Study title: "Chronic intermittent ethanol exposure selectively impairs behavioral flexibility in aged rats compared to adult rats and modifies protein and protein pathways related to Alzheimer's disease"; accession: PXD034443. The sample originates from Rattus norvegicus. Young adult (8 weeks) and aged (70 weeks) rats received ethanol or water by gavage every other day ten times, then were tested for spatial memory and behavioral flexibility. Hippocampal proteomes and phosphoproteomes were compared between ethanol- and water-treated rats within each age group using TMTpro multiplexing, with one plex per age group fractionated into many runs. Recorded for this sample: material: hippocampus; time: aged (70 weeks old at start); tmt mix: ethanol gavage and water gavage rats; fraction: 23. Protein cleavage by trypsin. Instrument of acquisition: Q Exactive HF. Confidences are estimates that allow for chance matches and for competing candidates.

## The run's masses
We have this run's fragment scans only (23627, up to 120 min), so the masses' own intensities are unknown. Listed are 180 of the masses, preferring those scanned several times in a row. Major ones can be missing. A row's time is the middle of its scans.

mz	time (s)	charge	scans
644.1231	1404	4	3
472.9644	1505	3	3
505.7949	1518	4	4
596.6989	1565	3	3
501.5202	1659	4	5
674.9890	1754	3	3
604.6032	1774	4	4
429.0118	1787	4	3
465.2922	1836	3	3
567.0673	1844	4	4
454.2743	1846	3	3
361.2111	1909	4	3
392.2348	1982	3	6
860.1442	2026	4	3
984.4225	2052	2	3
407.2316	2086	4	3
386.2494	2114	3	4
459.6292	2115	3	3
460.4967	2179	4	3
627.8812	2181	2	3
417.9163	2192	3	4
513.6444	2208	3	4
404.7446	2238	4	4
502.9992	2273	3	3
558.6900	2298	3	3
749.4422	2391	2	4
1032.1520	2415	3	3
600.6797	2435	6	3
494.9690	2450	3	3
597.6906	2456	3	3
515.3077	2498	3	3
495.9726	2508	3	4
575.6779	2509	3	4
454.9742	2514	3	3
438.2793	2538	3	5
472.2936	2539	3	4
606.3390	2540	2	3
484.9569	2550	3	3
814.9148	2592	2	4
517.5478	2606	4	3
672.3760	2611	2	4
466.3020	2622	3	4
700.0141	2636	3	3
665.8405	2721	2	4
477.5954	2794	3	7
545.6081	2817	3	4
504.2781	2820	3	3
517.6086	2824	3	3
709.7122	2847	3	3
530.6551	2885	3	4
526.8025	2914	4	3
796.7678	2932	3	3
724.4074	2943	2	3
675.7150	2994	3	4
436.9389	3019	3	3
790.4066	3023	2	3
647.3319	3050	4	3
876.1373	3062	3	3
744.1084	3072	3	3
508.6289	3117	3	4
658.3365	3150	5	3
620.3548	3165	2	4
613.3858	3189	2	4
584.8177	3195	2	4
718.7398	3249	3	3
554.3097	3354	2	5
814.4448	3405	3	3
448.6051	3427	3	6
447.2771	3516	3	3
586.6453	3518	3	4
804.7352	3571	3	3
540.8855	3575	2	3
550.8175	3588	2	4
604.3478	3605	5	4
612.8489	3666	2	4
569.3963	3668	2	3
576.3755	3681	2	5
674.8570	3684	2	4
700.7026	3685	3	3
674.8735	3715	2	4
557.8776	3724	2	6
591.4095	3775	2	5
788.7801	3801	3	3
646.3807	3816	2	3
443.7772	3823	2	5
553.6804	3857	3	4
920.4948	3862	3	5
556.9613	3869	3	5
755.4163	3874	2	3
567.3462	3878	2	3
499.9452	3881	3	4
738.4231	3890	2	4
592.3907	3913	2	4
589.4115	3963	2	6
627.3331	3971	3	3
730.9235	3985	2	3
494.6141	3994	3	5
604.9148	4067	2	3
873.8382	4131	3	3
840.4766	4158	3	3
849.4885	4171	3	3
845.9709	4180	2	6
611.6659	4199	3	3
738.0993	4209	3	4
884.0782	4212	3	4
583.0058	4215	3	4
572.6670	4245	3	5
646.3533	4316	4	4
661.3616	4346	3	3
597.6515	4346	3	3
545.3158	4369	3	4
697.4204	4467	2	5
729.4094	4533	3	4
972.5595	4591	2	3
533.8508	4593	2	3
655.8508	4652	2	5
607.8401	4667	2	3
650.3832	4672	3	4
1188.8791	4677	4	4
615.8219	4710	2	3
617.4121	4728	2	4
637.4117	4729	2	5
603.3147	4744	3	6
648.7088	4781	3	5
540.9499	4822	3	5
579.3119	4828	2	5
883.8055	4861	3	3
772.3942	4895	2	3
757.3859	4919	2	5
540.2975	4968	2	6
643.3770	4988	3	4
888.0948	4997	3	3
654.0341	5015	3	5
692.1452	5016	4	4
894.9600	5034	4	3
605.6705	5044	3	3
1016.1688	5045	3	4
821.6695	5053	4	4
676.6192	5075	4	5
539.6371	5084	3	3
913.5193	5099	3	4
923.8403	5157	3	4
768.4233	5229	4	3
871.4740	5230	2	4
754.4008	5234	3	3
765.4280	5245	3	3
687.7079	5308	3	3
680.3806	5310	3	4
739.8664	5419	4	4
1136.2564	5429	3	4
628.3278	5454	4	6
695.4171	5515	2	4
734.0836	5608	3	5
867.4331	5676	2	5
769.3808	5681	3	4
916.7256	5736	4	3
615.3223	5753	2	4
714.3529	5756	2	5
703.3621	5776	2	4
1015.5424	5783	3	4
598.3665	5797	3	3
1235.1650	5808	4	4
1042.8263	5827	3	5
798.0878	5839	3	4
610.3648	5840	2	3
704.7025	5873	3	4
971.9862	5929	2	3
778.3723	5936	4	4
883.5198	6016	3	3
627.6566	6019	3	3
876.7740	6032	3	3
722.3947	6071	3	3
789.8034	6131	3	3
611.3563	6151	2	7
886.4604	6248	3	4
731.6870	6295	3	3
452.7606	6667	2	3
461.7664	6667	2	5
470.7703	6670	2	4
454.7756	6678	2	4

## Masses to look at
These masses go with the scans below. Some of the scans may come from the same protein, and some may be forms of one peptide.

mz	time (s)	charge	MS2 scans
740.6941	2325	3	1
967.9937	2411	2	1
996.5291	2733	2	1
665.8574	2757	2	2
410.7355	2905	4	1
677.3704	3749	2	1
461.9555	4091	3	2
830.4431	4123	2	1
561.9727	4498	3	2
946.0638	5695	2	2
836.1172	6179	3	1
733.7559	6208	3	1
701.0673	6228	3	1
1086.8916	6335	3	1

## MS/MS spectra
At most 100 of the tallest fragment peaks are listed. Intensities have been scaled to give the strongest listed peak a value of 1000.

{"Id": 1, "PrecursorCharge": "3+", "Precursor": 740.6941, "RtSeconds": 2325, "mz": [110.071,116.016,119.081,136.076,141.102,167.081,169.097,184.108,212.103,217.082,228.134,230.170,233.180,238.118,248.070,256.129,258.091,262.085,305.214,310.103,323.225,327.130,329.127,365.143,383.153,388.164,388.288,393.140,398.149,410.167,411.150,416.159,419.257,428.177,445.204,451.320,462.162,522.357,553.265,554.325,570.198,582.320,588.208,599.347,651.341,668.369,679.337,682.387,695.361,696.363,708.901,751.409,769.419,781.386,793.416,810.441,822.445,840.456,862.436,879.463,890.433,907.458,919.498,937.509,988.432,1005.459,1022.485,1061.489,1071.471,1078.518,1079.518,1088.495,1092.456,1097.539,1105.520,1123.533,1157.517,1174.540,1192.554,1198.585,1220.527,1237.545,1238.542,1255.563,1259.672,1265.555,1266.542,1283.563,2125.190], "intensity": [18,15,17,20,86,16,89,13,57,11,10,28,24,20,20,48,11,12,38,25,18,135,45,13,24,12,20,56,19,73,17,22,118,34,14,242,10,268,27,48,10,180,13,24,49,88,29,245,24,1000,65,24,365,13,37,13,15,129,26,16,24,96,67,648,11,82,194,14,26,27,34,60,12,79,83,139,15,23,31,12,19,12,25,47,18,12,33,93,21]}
Identified fragments:
451.320	y1
522.357	y2
682.387	y3
769.419	y4
840.456	y5
937.509	y6
1097.539	y7
1198.585	y8
419.257	b1
582.320	b2
696.363	b3
793.416	b4
907.458	b5
1022.485	b6
1123.533	b7
1283.563	b8
751.409	y4-H2O
822.445	y5-H2O
919.498	y6-H2O
679.337	b3-NH3
890.433	b5-NH3
1005.459	b6-NH3
1105.520	b7-H2O
1265.555	b8-H2O
1266.542	b8-NH3
554.325	a2
668.369	a3
879.463	a5
1255.563	a8
141.102	internal PA-CO
169.097	internal PA
184.108	internal NP-CO
212.103	internal NP
217.082	internal DT
238.118	internal PAS-H2O
248.070	internal SC[+57.0215]
256.129	internal PAS
258.091	internal C[+57.0215]P
262.085	internal TC[+57.0215]
327.130	internal PND
329.127	internal C[+57.0215]PA
416.159	internal C[+57.0215]PAS
428.177	internal PNDT
588.208	internal PNDTC[+57.0215]
136.076	imm Y
305.214	tag ion
Peptide call: [+304.2071]-NYNPNDTC[+57.0215]PASC[+57.0215]AK[+304.2071] - confident
Protein: Tetraspanin-13 (Tspan13, Q5FVL6)

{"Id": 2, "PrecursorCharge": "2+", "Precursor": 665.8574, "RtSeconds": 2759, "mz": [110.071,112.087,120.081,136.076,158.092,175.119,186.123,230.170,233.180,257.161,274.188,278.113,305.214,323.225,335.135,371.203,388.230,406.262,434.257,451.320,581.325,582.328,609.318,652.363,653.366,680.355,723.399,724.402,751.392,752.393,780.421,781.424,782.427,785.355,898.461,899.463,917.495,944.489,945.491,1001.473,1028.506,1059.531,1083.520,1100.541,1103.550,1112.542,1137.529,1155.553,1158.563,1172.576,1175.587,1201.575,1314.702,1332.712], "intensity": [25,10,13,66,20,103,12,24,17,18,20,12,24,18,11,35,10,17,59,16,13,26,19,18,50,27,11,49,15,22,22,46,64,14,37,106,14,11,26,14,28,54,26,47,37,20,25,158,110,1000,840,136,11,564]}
Identified fragments:
175.119	y1
274.188	y2
388.230	y3
434.257	b1
581.325	b2
652.363	b3
723.399	b4
780.421	b5
158.092	y1-NH3
257.161	y2-NH3
371.203	y3-NH3
406.262	a1
112.087	imm R-NH3
120.081	imm F
136.076	imm Y
305.214	tag ion
Peptide call: [+304.2071]-EFAAGYNVR - probable
Protein: Phospholipid hydroperoxide glutathione peroxidase (Gpx4, P36970)

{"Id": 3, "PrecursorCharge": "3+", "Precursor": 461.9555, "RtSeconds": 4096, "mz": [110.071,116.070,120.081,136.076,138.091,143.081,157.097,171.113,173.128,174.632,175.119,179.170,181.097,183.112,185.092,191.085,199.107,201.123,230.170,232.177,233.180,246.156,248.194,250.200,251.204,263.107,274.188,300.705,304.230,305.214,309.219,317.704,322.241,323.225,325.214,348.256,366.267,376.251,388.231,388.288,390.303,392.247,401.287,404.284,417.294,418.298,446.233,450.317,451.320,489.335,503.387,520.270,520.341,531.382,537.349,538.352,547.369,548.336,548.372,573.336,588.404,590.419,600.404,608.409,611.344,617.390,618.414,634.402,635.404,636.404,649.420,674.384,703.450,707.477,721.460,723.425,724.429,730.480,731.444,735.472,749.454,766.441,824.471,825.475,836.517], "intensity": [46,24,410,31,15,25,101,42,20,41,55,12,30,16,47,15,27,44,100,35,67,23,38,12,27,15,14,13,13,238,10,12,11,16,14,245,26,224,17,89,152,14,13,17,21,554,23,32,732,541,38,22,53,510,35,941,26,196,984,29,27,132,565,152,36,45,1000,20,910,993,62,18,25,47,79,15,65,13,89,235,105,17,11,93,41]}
Identified fragments:
451.320	y1
538.352	y2
635.404	y3
766.441	y4
418.298	b1
531.382	b2
618.414	b3
749.454	b4
520.341	y2-H2O
617.390	y3-H2O
600.404	b3-H2O
731.444	b4-H2O
390.303	a1
503.387	a2
590.419	a3
721.460	a4
157.097	internal PS-CO
173.128	internal LS-CO
183.112	internal LS-H2O
185.092	internal PS
201.123	internal LS
305.214	tag ion
Peptide call: [+304.2071]-LLSMPSK[+304.2071] - probable
Protein: Ubiquitin carboxyl-terminal hydrolase 47 (Usp47, A0A8I6A571)

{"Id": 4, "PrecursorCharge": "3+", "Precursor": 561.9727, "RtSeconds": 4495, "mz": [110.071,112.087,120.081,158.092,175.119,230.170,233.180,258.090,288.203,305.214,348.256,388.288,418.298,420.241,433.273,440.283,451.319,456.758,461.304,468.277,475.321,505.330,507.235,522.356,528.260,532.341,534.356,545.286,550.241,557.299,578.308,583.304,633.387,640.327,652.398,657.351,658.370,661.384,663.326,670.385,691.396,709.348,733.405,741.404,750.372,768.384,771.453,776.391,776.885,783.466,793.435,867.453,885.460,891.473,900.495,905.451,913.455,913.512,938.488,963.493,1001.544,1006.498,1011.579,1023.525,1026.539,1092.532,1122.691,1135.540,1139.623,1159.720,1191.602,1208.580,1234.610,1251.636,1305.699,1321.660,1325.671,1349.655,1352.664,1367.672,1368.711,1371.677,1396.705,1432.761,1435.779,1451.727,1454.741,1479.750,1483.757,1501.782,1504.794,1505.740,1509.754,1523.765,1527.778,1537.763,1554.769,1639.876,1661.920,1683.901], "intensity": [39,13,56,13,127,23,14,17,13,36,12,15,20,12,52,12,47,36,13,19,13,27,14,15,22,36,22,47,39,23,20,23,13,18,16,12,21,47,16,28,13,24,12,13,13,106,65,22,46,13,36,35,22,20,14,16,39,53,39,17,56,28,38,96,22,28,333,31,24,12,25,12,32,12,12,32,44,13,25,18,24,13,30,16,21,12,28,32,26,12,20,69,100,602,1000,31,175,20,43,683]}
Identified fragments:
175.119	y1
288.203	y2
545.286	y4
658.370	y5
771.453	y6
1023.525	y8
1251.636	y10
433.273	b1
532.341	b2
661.384	b3
913.455	b5
1026.539	b6
1139.623	b7
1396.705	b9
158.092	y1-NH3
528.260	y4-NH3
905.451	y7-NH3
1006.498	y8-NH3
1135.540	y9-NH3
1234.610	y10-NH3
633.387	a3
885.460	a5
1368.711	a9
1683.901	prec
112.087	imm R-NH3
305.214	tag ion
Peptide call: [+304.2071]-QVETELLPC[+57.0215]LR with a sodium ion in place of a proton (+21.982 Da) (unlocalised) - possible
Protein: Aflatoxin B1 aldehyde reductase member 2 (Akr7a2, Q8CG45), if the peptide is right

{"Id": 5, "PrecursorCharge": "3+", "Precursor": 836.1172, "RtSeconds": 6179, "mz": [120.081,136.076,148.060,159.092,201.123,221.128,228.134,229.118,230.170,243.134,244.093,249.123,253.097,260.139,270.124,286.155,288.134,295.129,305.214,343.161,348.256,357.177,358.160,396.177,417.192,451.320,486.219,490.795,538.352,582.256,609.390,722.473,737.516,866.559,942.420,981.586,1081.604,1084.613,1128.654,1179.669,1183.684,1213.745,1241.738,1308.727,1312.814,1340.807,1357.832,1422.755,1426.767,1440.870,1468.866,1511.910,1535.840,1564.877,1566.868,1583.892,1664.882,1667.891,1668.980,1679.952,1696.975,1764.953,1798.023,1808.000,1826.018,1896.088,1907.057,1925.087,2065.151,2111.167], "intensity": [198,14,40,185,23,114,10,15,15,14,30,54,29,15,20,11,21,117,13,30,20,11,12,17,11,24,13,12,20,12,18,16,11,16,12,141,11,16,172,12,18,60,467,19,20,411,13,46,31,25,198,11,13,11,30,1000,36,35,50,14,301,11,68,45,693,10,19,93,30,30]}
Identified fragments:
148.060	y1
295.129	y2
396.177	y3
582.256	y4
737.516	b1
866.559	b2
981.586	b3
1128.654	b4
1241.738	b5
1340.807	b6
1468.866	b7
1583.892	b8
1696.975	b9
1826.018	b10
1925.087	b11
2111.167	b12
1566.868	b8-NH3
1679.952	b9-NH3
1808.000	b10-H2O
1213.745	a5
1312.814	a6
1440.870	a7
1668.980	a9
1798.023	a10
201.123	internal DL-CO
221.128	internal TF-CO
228.134	internal VQ
229.118	internal DL
243.134	internal LE
244.093	internal QD
249.123	internal TF
260.139	internal WT-CO
270.124	internal WT-H2O
286.155	internal VW
288.134	internal WT
343.161	internal VQD
357.177	internal QDL
358.160	internal DLE
486.219	internal QDLE
120.081	imm F
159.092	imm W
305.214	tag ion
Peptide call: [+304.2071]-K[+304.2071]EDFIVQDLEVWTFE - confident
Protein: Nuclear receptor coactivator 7 (Ncoa7, A0A8I5XVX5)

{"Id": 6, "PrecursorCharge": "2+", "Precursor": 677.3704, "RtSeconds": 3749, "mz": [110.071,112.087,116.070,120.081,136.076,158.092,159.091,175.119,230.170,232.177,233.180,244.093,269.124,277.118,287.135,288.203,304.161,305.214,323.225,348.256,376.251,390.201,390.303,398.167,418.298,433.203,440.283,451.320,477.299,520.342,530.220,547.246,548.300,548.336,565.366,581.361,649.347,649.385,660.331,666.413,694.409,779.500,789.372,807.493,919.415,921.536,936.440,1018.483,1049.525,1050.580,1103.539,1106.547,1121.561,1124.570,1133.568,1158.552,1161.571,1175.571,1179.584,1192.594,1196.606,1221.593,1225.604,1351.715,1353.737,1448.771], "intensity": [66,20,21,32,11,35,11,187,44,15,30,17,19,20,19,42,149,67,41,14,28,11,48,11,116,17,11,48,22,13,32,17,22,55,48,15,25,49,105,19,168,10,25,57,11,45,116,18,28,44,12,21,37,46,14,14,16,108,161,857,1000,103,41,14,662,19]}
Identified fragments:
175.119	y1
304.161	y2
433.203	y3
547.246	y4
660.331	y5
789.372	y6
936.440	y7
418.298	b1
565.366	b2
694.409	b3
807.493	b4
921.536	b5
1050.580	b6
158.092	y1-NH3
287.135	y2-NH3
530.220	y4-NH3
919.415	y7-NH3
390.303	a1
666.413	a3
779.500	a4
1353.737	prec
390.201	internal FEI
112.087	imm R-NH3
120.081	imm F
305.214	tag ion
Peptide call: [+304.2071]-IFEINEER - confident
Protein: Melanoma inhibitory activity protein 2 (Mia2, A0A8I5ZSK4)

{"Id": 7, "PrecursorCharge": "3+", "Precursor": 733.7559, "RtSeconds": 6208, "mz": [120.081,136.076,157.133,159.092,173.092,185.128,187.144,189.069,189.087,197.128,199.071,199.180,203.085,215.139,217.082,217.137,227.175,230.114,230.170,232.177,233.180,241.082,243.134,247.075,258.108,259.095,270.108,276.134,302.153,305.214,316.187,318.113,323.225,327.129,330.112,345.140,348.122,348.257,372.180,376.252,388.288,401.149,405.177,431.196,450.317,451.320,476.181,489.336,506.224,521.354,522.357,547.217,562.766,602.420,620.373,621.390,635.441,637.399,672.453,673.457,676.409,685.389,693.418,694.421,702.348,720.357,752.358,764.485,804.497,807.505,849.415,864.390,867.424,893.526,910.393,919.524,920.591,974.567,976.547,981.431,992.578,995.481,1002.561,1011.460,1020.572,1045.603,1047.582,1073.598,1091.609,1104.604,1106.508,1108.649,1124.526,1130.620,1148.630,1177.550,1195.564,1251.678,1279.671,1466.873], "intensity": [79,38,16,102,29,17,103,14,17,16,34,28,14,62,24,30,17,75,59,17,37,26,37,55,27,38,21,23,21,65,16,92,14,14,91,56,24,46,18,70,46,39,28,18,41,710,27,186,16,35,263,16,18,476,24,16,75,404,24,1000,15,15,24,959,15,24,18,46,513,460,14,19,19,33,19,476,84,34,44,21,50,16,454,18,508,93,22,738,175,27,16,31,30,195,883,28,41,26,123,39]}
Identified fragments:
451.320	y1
637.399	y2
694.421	y3
807.505	y4
920.591	y5
1108.649	y7
376.252	b1
489.336	b2
602.420	b3
673.457	b4
804.497	b5
919.524	b6
1020.572	b7
1091.609	b8
1148.630	b9
1279.671	b10
620.373	y2-NH3
676.409	y3-H2O
1002.561	b7-H2O
1073.598	b8-H2O
1130.620	b9-H2O
348.257	a1
992.578	a7
1251.678	a10
157.133	internal IA-CO
173.092	internal TA
185.128	internal IA
189.069	internal GM
189.087	internal DT-CO
199.071	internal DT-H2O
199.180	internal II-CO
203.085	internal AM
217.082	internal DT
227.175	internal II
230.114	internal TAG
247.075	internal MD
302.153	internal GMI
318.113	internal AMD
330.112	internal MDT-H2O
345.140	internal DTAG
348.122	internal MDT
431.196	internal IAMD
159.092	imm W
305.214	tag ion
Peptide call: [+304.2071]-AIIAMDTAGMILGWK[+304.2071] - confident
Protein: Presenilin-associated rhomboid-like protein, mitochondrial (Parl, Q3B8P0)

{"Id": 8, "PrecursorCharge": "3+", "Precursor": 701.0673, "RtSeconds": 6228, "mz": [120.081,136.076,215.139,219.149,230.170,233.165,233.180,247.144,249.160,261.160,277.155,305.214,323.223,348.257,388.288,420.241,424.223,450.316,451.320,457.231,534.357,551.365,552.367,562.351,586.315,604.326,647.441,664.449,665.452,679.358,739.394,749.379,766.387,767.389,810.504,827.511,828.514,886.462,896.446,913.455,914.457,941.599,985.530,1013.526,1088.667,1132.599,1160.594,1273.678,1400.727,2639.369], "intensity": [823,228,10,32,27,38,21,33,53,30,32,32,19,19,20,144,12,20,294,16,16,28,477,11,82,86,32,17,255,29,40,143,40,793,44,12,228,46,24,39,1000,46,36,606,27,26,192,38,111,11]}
Identified fragments:
451.320	y1
552.367	y2
665.452	y3
828.514	y4
941.599	y5
1088.667	y6
420.241	b1
604.326	b3
767.389	b4
914.457	b5
1013.526	b6
1160.594	b7
1273.678	b8
534.357	y2-H2O
647.441	y3-H2O
810.504	y4-H2O
586.315	b3-H2O
749.379	b4-H2O
896.446	b5-H2O
739.394	a4
886.462	a5
985.530	a6
1132.599	a7
215.139	internal LT
219.149	internal FV-CO
233.165	internal FL-CO
247.144	internal FV
249.160	internal LY-CO
261.160	internal FL
277.155	internal LY
424.223	internal FLY
120.081	imm F
136.076	imm Y
305.214	tag ion
Peptide call: [+304.2071]-DPSYFVFLYLTK[+304.2071] - confident
Protein: Prolyl endopeptidase-like (Prepl, Q5HZA6)

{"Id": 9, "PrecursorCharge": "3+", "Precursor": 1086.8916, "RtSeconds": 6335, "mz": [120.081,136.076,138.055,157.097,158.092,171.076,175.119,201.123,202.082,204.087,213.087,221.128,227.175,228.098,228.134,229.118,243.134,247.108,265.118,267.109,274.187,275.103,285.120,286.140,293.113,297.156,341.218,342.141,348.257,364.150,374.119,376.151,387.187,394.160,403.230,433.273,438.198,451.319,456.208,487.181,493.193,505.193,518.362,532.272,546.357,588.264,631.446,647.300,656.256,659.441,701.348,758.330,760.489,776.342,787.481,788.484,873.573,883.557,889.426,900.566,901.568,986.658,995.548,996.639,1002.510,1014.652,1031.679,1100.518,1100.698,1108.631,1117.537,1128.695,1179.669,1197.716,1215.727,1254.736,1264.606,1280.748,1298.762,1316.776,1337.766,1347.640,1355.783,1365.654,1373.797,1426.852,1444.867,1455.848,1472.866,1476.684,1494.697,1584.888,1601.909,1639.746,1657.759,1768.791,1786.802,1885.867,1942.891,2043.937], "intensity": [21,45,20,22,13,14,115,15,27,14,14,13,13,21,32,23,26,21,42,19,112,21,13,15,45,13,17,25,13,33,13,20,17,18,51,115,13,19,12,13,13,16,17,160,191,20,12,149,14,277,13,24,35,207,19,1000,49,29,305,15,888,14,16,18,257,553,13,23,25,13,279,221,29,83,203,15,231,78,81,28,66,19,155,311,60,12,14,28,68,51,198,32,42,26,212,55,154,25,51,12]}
Identified fragments:
175.119	y1
274.187	y2
403.230	y3
532.272	y4
647.300	y5
776.342	y6
889.426	y7
1002.510	y8
1117.537	y9
1264.606	y10
1365.654	y11
1494.697	y12
1657.759	y13
1786.802	y14
1885.867	y15
1942.891	y16
2043.937	y17
433.273	b1
546.357	b2
659.441	b3
788.484	b4
901.568	b5
1014.652	b6
1128.695	b7
1215.727	b8
1316.776	b9
1373.797	b10
1472.866	b11
1601.909	b12
158.092	y1-NH3
758.330	y6-H2O
1100.518	y9-NH3
1347.640	y11-H2O
1476.684	y12-H2O
1639.746	y13-H2O
1768.791	y14-H2O
883.557	b5-H2O
996.639	b6-H2O
1197.716	b8-H2O
1298.762	b9-H2O
1355.783	b10-H2O
1455.848	b11-NH3
1584.888	b12-NH3
518.362	a2
631.446	a3
760.489	a4
873.573	a5
986.658	a6
1100.698	a7
1444.867	a11
157.097	internal GV
201.123	internal VE-CO
202.082	internal NS
227.175	internal IL
228.134	internal LN
229.118	internal VE
243.134	internal LE
265.118	internal EY-CO
275.103	internal EY-H2O
286.140	internal GVE
293.113	internal EY
341.218	internal ILN
364.150	internal TFD
374.119	internal EDE
376.151	internal YET-H2O
387.187	internal TGVE
394.160	internal YET
493.193	internal ETFD
120.081	imm F
136.076	imm Y
Peptide call: [+304.2071]-QILEILNSTGVEYETFDILEDEEVR - confident
Protein: Glutaredoxin-3 (Glrx3, Q9JLZ1)

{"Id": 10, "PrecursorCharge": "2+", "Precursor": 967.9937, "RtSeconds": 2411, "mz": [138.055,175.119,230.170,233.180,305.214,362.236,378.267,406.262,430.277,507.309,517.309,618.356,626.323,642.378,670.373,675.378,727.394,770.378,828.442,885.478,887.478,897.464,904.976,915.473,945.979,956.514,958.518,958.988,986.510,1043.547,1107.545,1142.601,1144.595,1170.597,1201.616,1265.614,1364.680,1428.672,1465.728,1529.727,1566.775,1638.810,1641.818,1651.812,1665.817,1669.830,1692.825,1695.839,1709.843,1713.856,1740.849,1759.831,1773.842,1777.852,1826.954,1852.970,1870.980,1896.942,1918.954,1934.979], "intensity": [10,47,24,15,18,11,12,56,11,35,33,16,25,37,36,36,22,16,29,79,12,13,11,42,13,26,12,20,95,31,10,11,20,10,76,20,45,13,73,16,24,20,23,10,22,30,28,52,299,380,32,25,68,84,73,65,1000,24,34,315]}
Identified fragments:
175.119	y1
430.277	y4
517.309	y5
618.356	y6
1107.545	y11
1265.614	y13
1428.672	y14
1529.727	y15
406.262	b1
507.309	b2
670.373	b3
727.394	b4
828.442	b5
915.473	b6
986.510	b7
1170.597	b9
885.478	y9-CH4SO
956.514	y10-CH4SO
1043.547	y11-CH4SO
1144.595	y12-CH4SO
1201.616	y13-CH4SO
1364.680	y14-CH4SO
1465.728	y15-CH4SO
897.464	b6-H2O
378.267	a1
642.378	a3
887.478	a6
958.518	a7
1142.601	a9
958.988	prec-H2O++
1934.979	prec
305.214	tag ion
Peptide call: [+304.2071]-TTYGTSAPSM[+15.9949]TSAALR - confident
Protein: Aflatoxin B1 aldehyde reductase member 2 (Akr7a2, Q8CG45)

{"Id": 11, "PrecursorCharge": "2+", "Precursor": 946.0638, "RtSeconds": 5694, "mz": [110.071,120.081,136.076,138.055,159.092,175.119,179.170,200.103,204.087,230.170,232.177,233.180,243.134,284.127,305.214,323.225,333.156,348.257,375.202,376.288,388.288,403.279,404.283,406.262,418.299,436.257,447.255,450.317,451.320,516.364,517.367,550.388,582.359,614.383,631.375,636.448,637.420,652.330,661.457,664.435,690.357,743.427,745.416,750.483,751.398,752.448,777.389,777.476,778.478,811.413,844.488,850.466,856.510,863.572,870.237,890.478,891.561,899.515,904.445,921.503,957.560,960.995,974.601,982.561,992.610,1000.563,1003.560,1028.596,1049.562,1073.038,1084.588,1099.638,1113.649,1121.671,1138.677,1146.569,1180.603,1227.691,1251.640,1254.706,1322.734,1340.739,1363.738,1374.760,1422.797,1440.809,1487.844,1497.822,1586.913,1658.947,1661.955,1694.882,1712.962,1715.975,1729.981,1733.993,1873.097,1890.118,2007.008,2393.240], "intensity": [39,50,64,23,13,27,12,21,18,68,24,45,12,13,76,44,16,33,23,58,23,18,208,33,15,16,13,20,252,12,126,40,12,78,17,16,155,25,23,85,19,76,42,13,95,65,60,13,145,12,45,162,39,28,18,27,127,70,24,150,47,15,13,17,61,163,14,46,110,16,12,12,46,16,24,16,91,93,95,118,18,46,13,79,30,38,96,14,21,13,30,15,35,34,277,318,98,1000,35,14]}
Identified fragments:
451.320	y1
550.388	y2
637.420	y3
752.448	y4
899.515	y5
1000.563	y6
1113.649	y7
1227.691	y8
1374.760	y9
1487.844	y10
404.283	b1
517.367	b2
664.435	b3
778.478	b4
891.561	b5
992.610	b6
1254.706	b8
1440.809	b10
982.561	y6-H2O
974.601	b6-H2O
1121.671	b7-H2O
1422.797	b10-H2O
376.288	a1
750.483	a4
863.572	a5
375.202	internal LFN
120.081	imm F
305.214	tag ion
Peptide call: [+304.2071]-VLFNITFDSVK[+304.2071] - confident
Protein: Synembryn (Ric8a, A0A1L1WKK3)

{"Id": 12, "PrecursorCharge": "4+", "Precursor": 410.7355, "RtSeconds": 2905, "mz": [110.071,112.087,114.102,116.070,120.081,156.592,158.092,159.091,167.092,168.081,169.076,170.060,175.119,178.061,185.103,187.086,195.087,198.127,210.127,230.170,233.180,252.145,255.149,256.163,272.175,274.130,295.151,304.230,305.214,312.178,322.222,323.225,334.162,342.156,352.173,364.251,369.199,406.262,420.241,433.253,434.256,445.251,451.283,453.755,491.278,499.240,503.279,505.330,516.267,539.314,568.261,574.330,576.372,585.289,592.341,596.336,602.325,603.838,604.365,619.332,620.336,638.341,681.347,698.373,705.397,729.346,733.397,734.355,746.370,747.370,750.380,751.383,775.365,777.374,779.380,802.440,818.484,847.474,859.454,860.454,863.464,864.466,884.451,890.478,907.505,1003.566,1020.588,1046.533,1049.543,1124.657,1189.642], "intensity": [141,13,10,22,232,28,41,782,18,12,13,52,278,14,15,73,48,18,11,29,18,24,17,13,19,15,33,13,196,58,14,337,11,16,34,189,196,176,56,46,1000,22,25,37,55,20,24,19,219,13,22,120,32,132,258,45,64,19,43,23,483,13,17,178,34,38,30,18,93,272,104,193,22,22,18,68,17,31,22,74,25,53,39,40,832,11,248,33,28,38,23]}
Identified fragments: -
Peptide call: unidentified

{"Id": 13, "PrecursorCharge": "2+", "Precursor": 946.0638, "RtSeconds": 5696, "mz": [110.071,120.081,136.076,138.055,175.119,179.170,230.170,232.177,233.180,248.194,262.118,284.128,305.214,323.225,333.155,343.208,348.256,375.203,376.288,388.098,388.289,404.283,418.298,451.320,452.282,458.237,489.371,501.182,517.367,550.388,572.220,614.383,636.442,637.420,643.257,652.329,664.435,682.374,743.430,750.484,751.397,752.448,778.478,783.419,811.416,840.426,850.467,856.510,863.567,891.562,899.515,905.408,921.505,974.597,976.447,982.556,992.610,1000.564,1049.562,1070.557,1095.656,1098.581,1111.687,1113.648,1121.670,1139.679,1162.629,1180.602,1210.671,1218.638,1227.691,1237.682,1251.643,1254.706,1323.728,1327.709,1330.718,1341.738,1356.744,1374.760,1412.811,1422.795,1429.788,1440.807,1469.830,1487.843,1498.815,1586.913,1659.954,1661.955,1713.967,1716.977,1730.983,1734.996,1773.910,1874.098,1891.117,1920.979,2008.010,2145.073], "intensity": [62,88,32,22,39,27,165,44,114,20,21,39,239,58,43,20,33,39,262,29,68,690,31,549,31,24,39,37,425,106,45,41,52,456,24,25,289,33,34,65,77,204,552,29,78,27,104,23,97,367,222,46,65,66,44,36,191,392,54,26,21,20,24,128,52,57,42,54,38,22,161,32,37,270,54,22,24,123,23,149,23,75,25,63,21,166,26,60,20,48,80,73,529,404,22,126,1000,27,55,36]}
Same precursor as scan 11 and at about the same time. The peaks in common include scan 11's y3, y4, y5, y6, y7, y8, y9 and y10.
Identified fragments:
451.320	y1
550.388	y2
637.420	y3
752.448	y4
899.515	y5
1000.564	y6
1113.648	y7
1227.691	y8
1374.760	y9
1487.843	y10
404.283	b1
517.367	b2
664.435	b3
778.478	b4
891.562	b5
992.610	b6
1139.679	b7
1254.706	b8
1341.738	b9
1440.807	b10
982.556	y6-H2O
1210.671	y8-NH3
1356.744	y9-H2O
1469.830	y10-H2O
974.597	b6-H2O
1121.670	b7-H2O
1237.682	b8-NH3
1323.728	b9-H2O
1422.795	b10-H2O
376.288	a1
489.371	a2
636.442	a3
750.484	a4
863.567	a5
1111.687	a7
1412.811	a10
1891.117	prec
262.118	internal FN
375.203	internal LFN
120.081	imm F
305.214	tag ion
Peptide call: [+304.2071]-VLFNITFDSVK[+304.2071] - confident
Protein: Synembryn (Ric8a, A0A1L1WKK3)

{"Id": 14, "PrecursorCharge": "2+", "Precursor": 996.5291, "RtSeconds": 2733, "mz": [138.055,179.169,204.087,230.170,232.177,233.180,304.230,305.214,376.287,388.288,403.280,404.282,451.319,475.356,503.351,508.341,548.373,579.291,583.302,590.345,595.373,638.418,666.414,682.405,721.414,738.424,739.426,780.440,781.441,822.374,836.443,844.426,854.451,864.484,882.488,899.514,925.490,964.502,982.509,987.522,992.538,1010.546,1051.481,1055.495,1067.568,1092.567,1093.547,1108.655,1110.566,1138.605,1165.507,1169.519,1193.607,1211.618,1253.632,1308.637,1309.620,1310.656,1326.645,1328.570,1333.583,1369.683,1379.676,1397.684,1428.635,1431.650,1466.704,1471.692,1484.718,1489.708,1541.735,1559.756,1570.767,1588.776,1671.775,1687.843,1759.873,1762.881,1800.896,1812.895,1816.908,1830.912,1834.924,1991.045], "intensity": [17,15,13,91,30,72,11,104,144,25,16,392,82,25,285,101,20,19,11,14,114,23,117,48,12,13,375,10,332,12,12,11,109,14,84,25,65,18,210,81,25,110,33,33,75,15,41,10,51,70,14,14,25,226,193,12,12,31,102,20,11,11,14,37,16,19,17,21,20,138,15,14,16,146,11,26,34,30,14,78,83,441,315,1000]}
Identified fragments:
451.319	y1
508.341	y2
595.373	y3
682.405	y4
739.426	y5
854.451	y6
925.490	y7
982.509	y8
1110.566	y9
1211.618	y10
1326.645	y11
1489.708	y12
1588.776	y13
404.282	b1
503.351	b2
666.414	b3
781.441	b4
882.488	b5
1010.546	b6
1067.568	b7
1138.605	b8
1253.632	b9
1310.656	b10
1397.684	b11
1484.718	b12
1541.735	b13
721.414	y5-H2O
836.443	y6-H2O
964.502	y8-H2O
1092.567	y9-H2O
1093.547	y9-NH3
1193.607	y10-H2O
1308.637	y11-H2O
1309.620	y11-NH3
1471.692	y12-H2O
1570.767	y13-H2O
864.484	b5-H2O
992.538	b6-H2O
1379.676	b11-H2O
1466.704	b12-H2O
376.287	a1
475.356	a2
638.418	a3
1369.683	a11
987.522	prec-H2O++
305.214	tag ion
Peptide call: [+304.2071]-VVYDTQGADGSSGK[+304.2071] - confident
Protein: Ras-related protein Rab-27B (Rab27b, Q99P74)

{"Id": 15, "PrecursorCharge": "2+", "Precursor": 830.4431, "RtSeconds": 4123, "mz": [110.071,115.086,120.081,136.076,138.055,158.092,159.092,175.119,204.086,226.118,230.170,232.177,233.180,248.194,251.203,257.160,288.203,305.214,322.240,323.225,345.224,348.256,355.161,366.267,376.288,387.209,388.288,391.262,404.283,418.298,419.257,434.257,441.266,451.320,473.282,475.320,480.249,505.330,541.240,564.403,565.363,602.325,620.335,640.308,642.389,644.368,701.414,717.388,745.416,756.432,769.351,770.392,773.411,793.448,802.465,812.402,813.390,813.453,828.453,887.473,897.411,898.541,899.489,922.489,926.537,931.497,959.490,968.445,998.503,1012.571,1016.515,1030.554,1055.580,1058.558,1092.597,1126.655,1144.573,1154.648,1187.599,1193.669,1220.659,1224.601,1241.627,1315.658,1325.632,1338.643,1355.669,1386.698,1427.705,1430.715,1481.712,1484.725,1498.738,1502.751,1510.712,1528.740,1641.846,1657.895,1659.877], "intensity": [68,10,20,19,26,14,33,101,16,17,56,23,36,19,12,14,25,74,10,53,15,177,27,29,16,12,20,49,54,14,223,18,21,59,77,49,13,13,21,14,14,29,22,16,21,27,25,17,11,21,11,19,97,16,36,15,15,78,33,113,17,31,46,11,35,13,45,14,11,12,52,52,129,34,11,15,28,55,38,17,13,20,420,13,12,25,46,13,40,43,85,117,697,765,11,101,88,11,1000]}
Identified fragments:
175.119	y1
345.224	y3
473.282	y4
602.325	y5
887.473	y7
1016.515	y8
1144.573	y9
1241.627	y10
419.257	b1
644.368	b3
773.411	b4
959.490	b5
1058.558	b6
1187.599	b7
1315.658	b8
1386.698	b9
158.092	y1-NH3
257.160	y2-NH3
998.503	y8-H2O
1224.601	y10-NH3
391.262	a1
745.416	a4
931.497	a5
1659.877	prec
355.161	internal PQE
541.240	internal PQEW
640.308	internal PQEWV
769.351	internal PQEWVE
159.092	imm W
305.214	tag ion
Peptide call: [+304.2071]-NPQEWVEQAVR - confident
Protein: Torsin-1A-interacting protein 1 (Tor1aip1, Q5PQX1)

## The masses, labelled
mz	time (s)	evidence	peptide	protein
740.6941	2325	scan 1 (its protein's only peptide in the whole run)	[+304.2071]-NYNPNDTC[+57.0215]PASC[+57.0215]AK[+304.2071]	Tspan13 (rests on one peptide)
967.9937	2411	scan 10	[+304.2071]-TTYGTSAPSM[+15.9949]TSAALR	Akr7a2
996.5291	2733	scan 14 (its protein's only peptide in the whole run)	[+304.2071]-VVYDTQGADGSSGK[+304.2071]	Rab27b (rests on one peptide)
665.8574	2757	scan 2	[+304.2071]-EFAAGYNVR	Gpx4
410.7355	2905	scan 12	not assigned	-
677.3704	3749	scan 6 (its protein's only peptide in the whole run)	[+304.2071]-IFEINEER	Mia2 (rests on one peptide)
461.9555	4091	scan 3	[+304.2071]-LLSMPSK[+304.2071]	Usp47
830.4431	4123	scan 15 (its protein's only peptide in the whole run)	[+304.2071]-NPQEWVEQAVR	Tor1aip1 (rests on one peptide)
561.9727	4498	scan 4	[+304.2071]-QVETELLPC[+57.0215]LR with a sodium ion in place of a proton (+21.982 Da); the site is not settled (only a guess)	Akr7a2, if the peptide is right
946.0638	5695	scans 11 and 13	[+304.2071]-VLFNITFDSVK[+304.2071]	Ric8a
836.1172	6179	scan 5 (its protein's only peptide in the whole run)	[+304.2071]-K[+304.2071]EDFIVQDLEVWTFE	Ncoa7 (rests on one peptide)
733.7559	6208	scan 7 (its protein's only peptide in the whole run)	[+304.2071]-AIIAMDTAGMILGWK[+304.2071]	Parl (rests on one peptide)
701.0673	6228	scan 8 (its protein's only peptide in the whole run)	[+304.2071]-DPSYFVFLYLTK[+304.2071]	Prepl (rests on one peptide)
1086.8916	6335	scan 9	[+304.2071]-QILEILNSTGVEYETFDILEDEEVR	Glrx3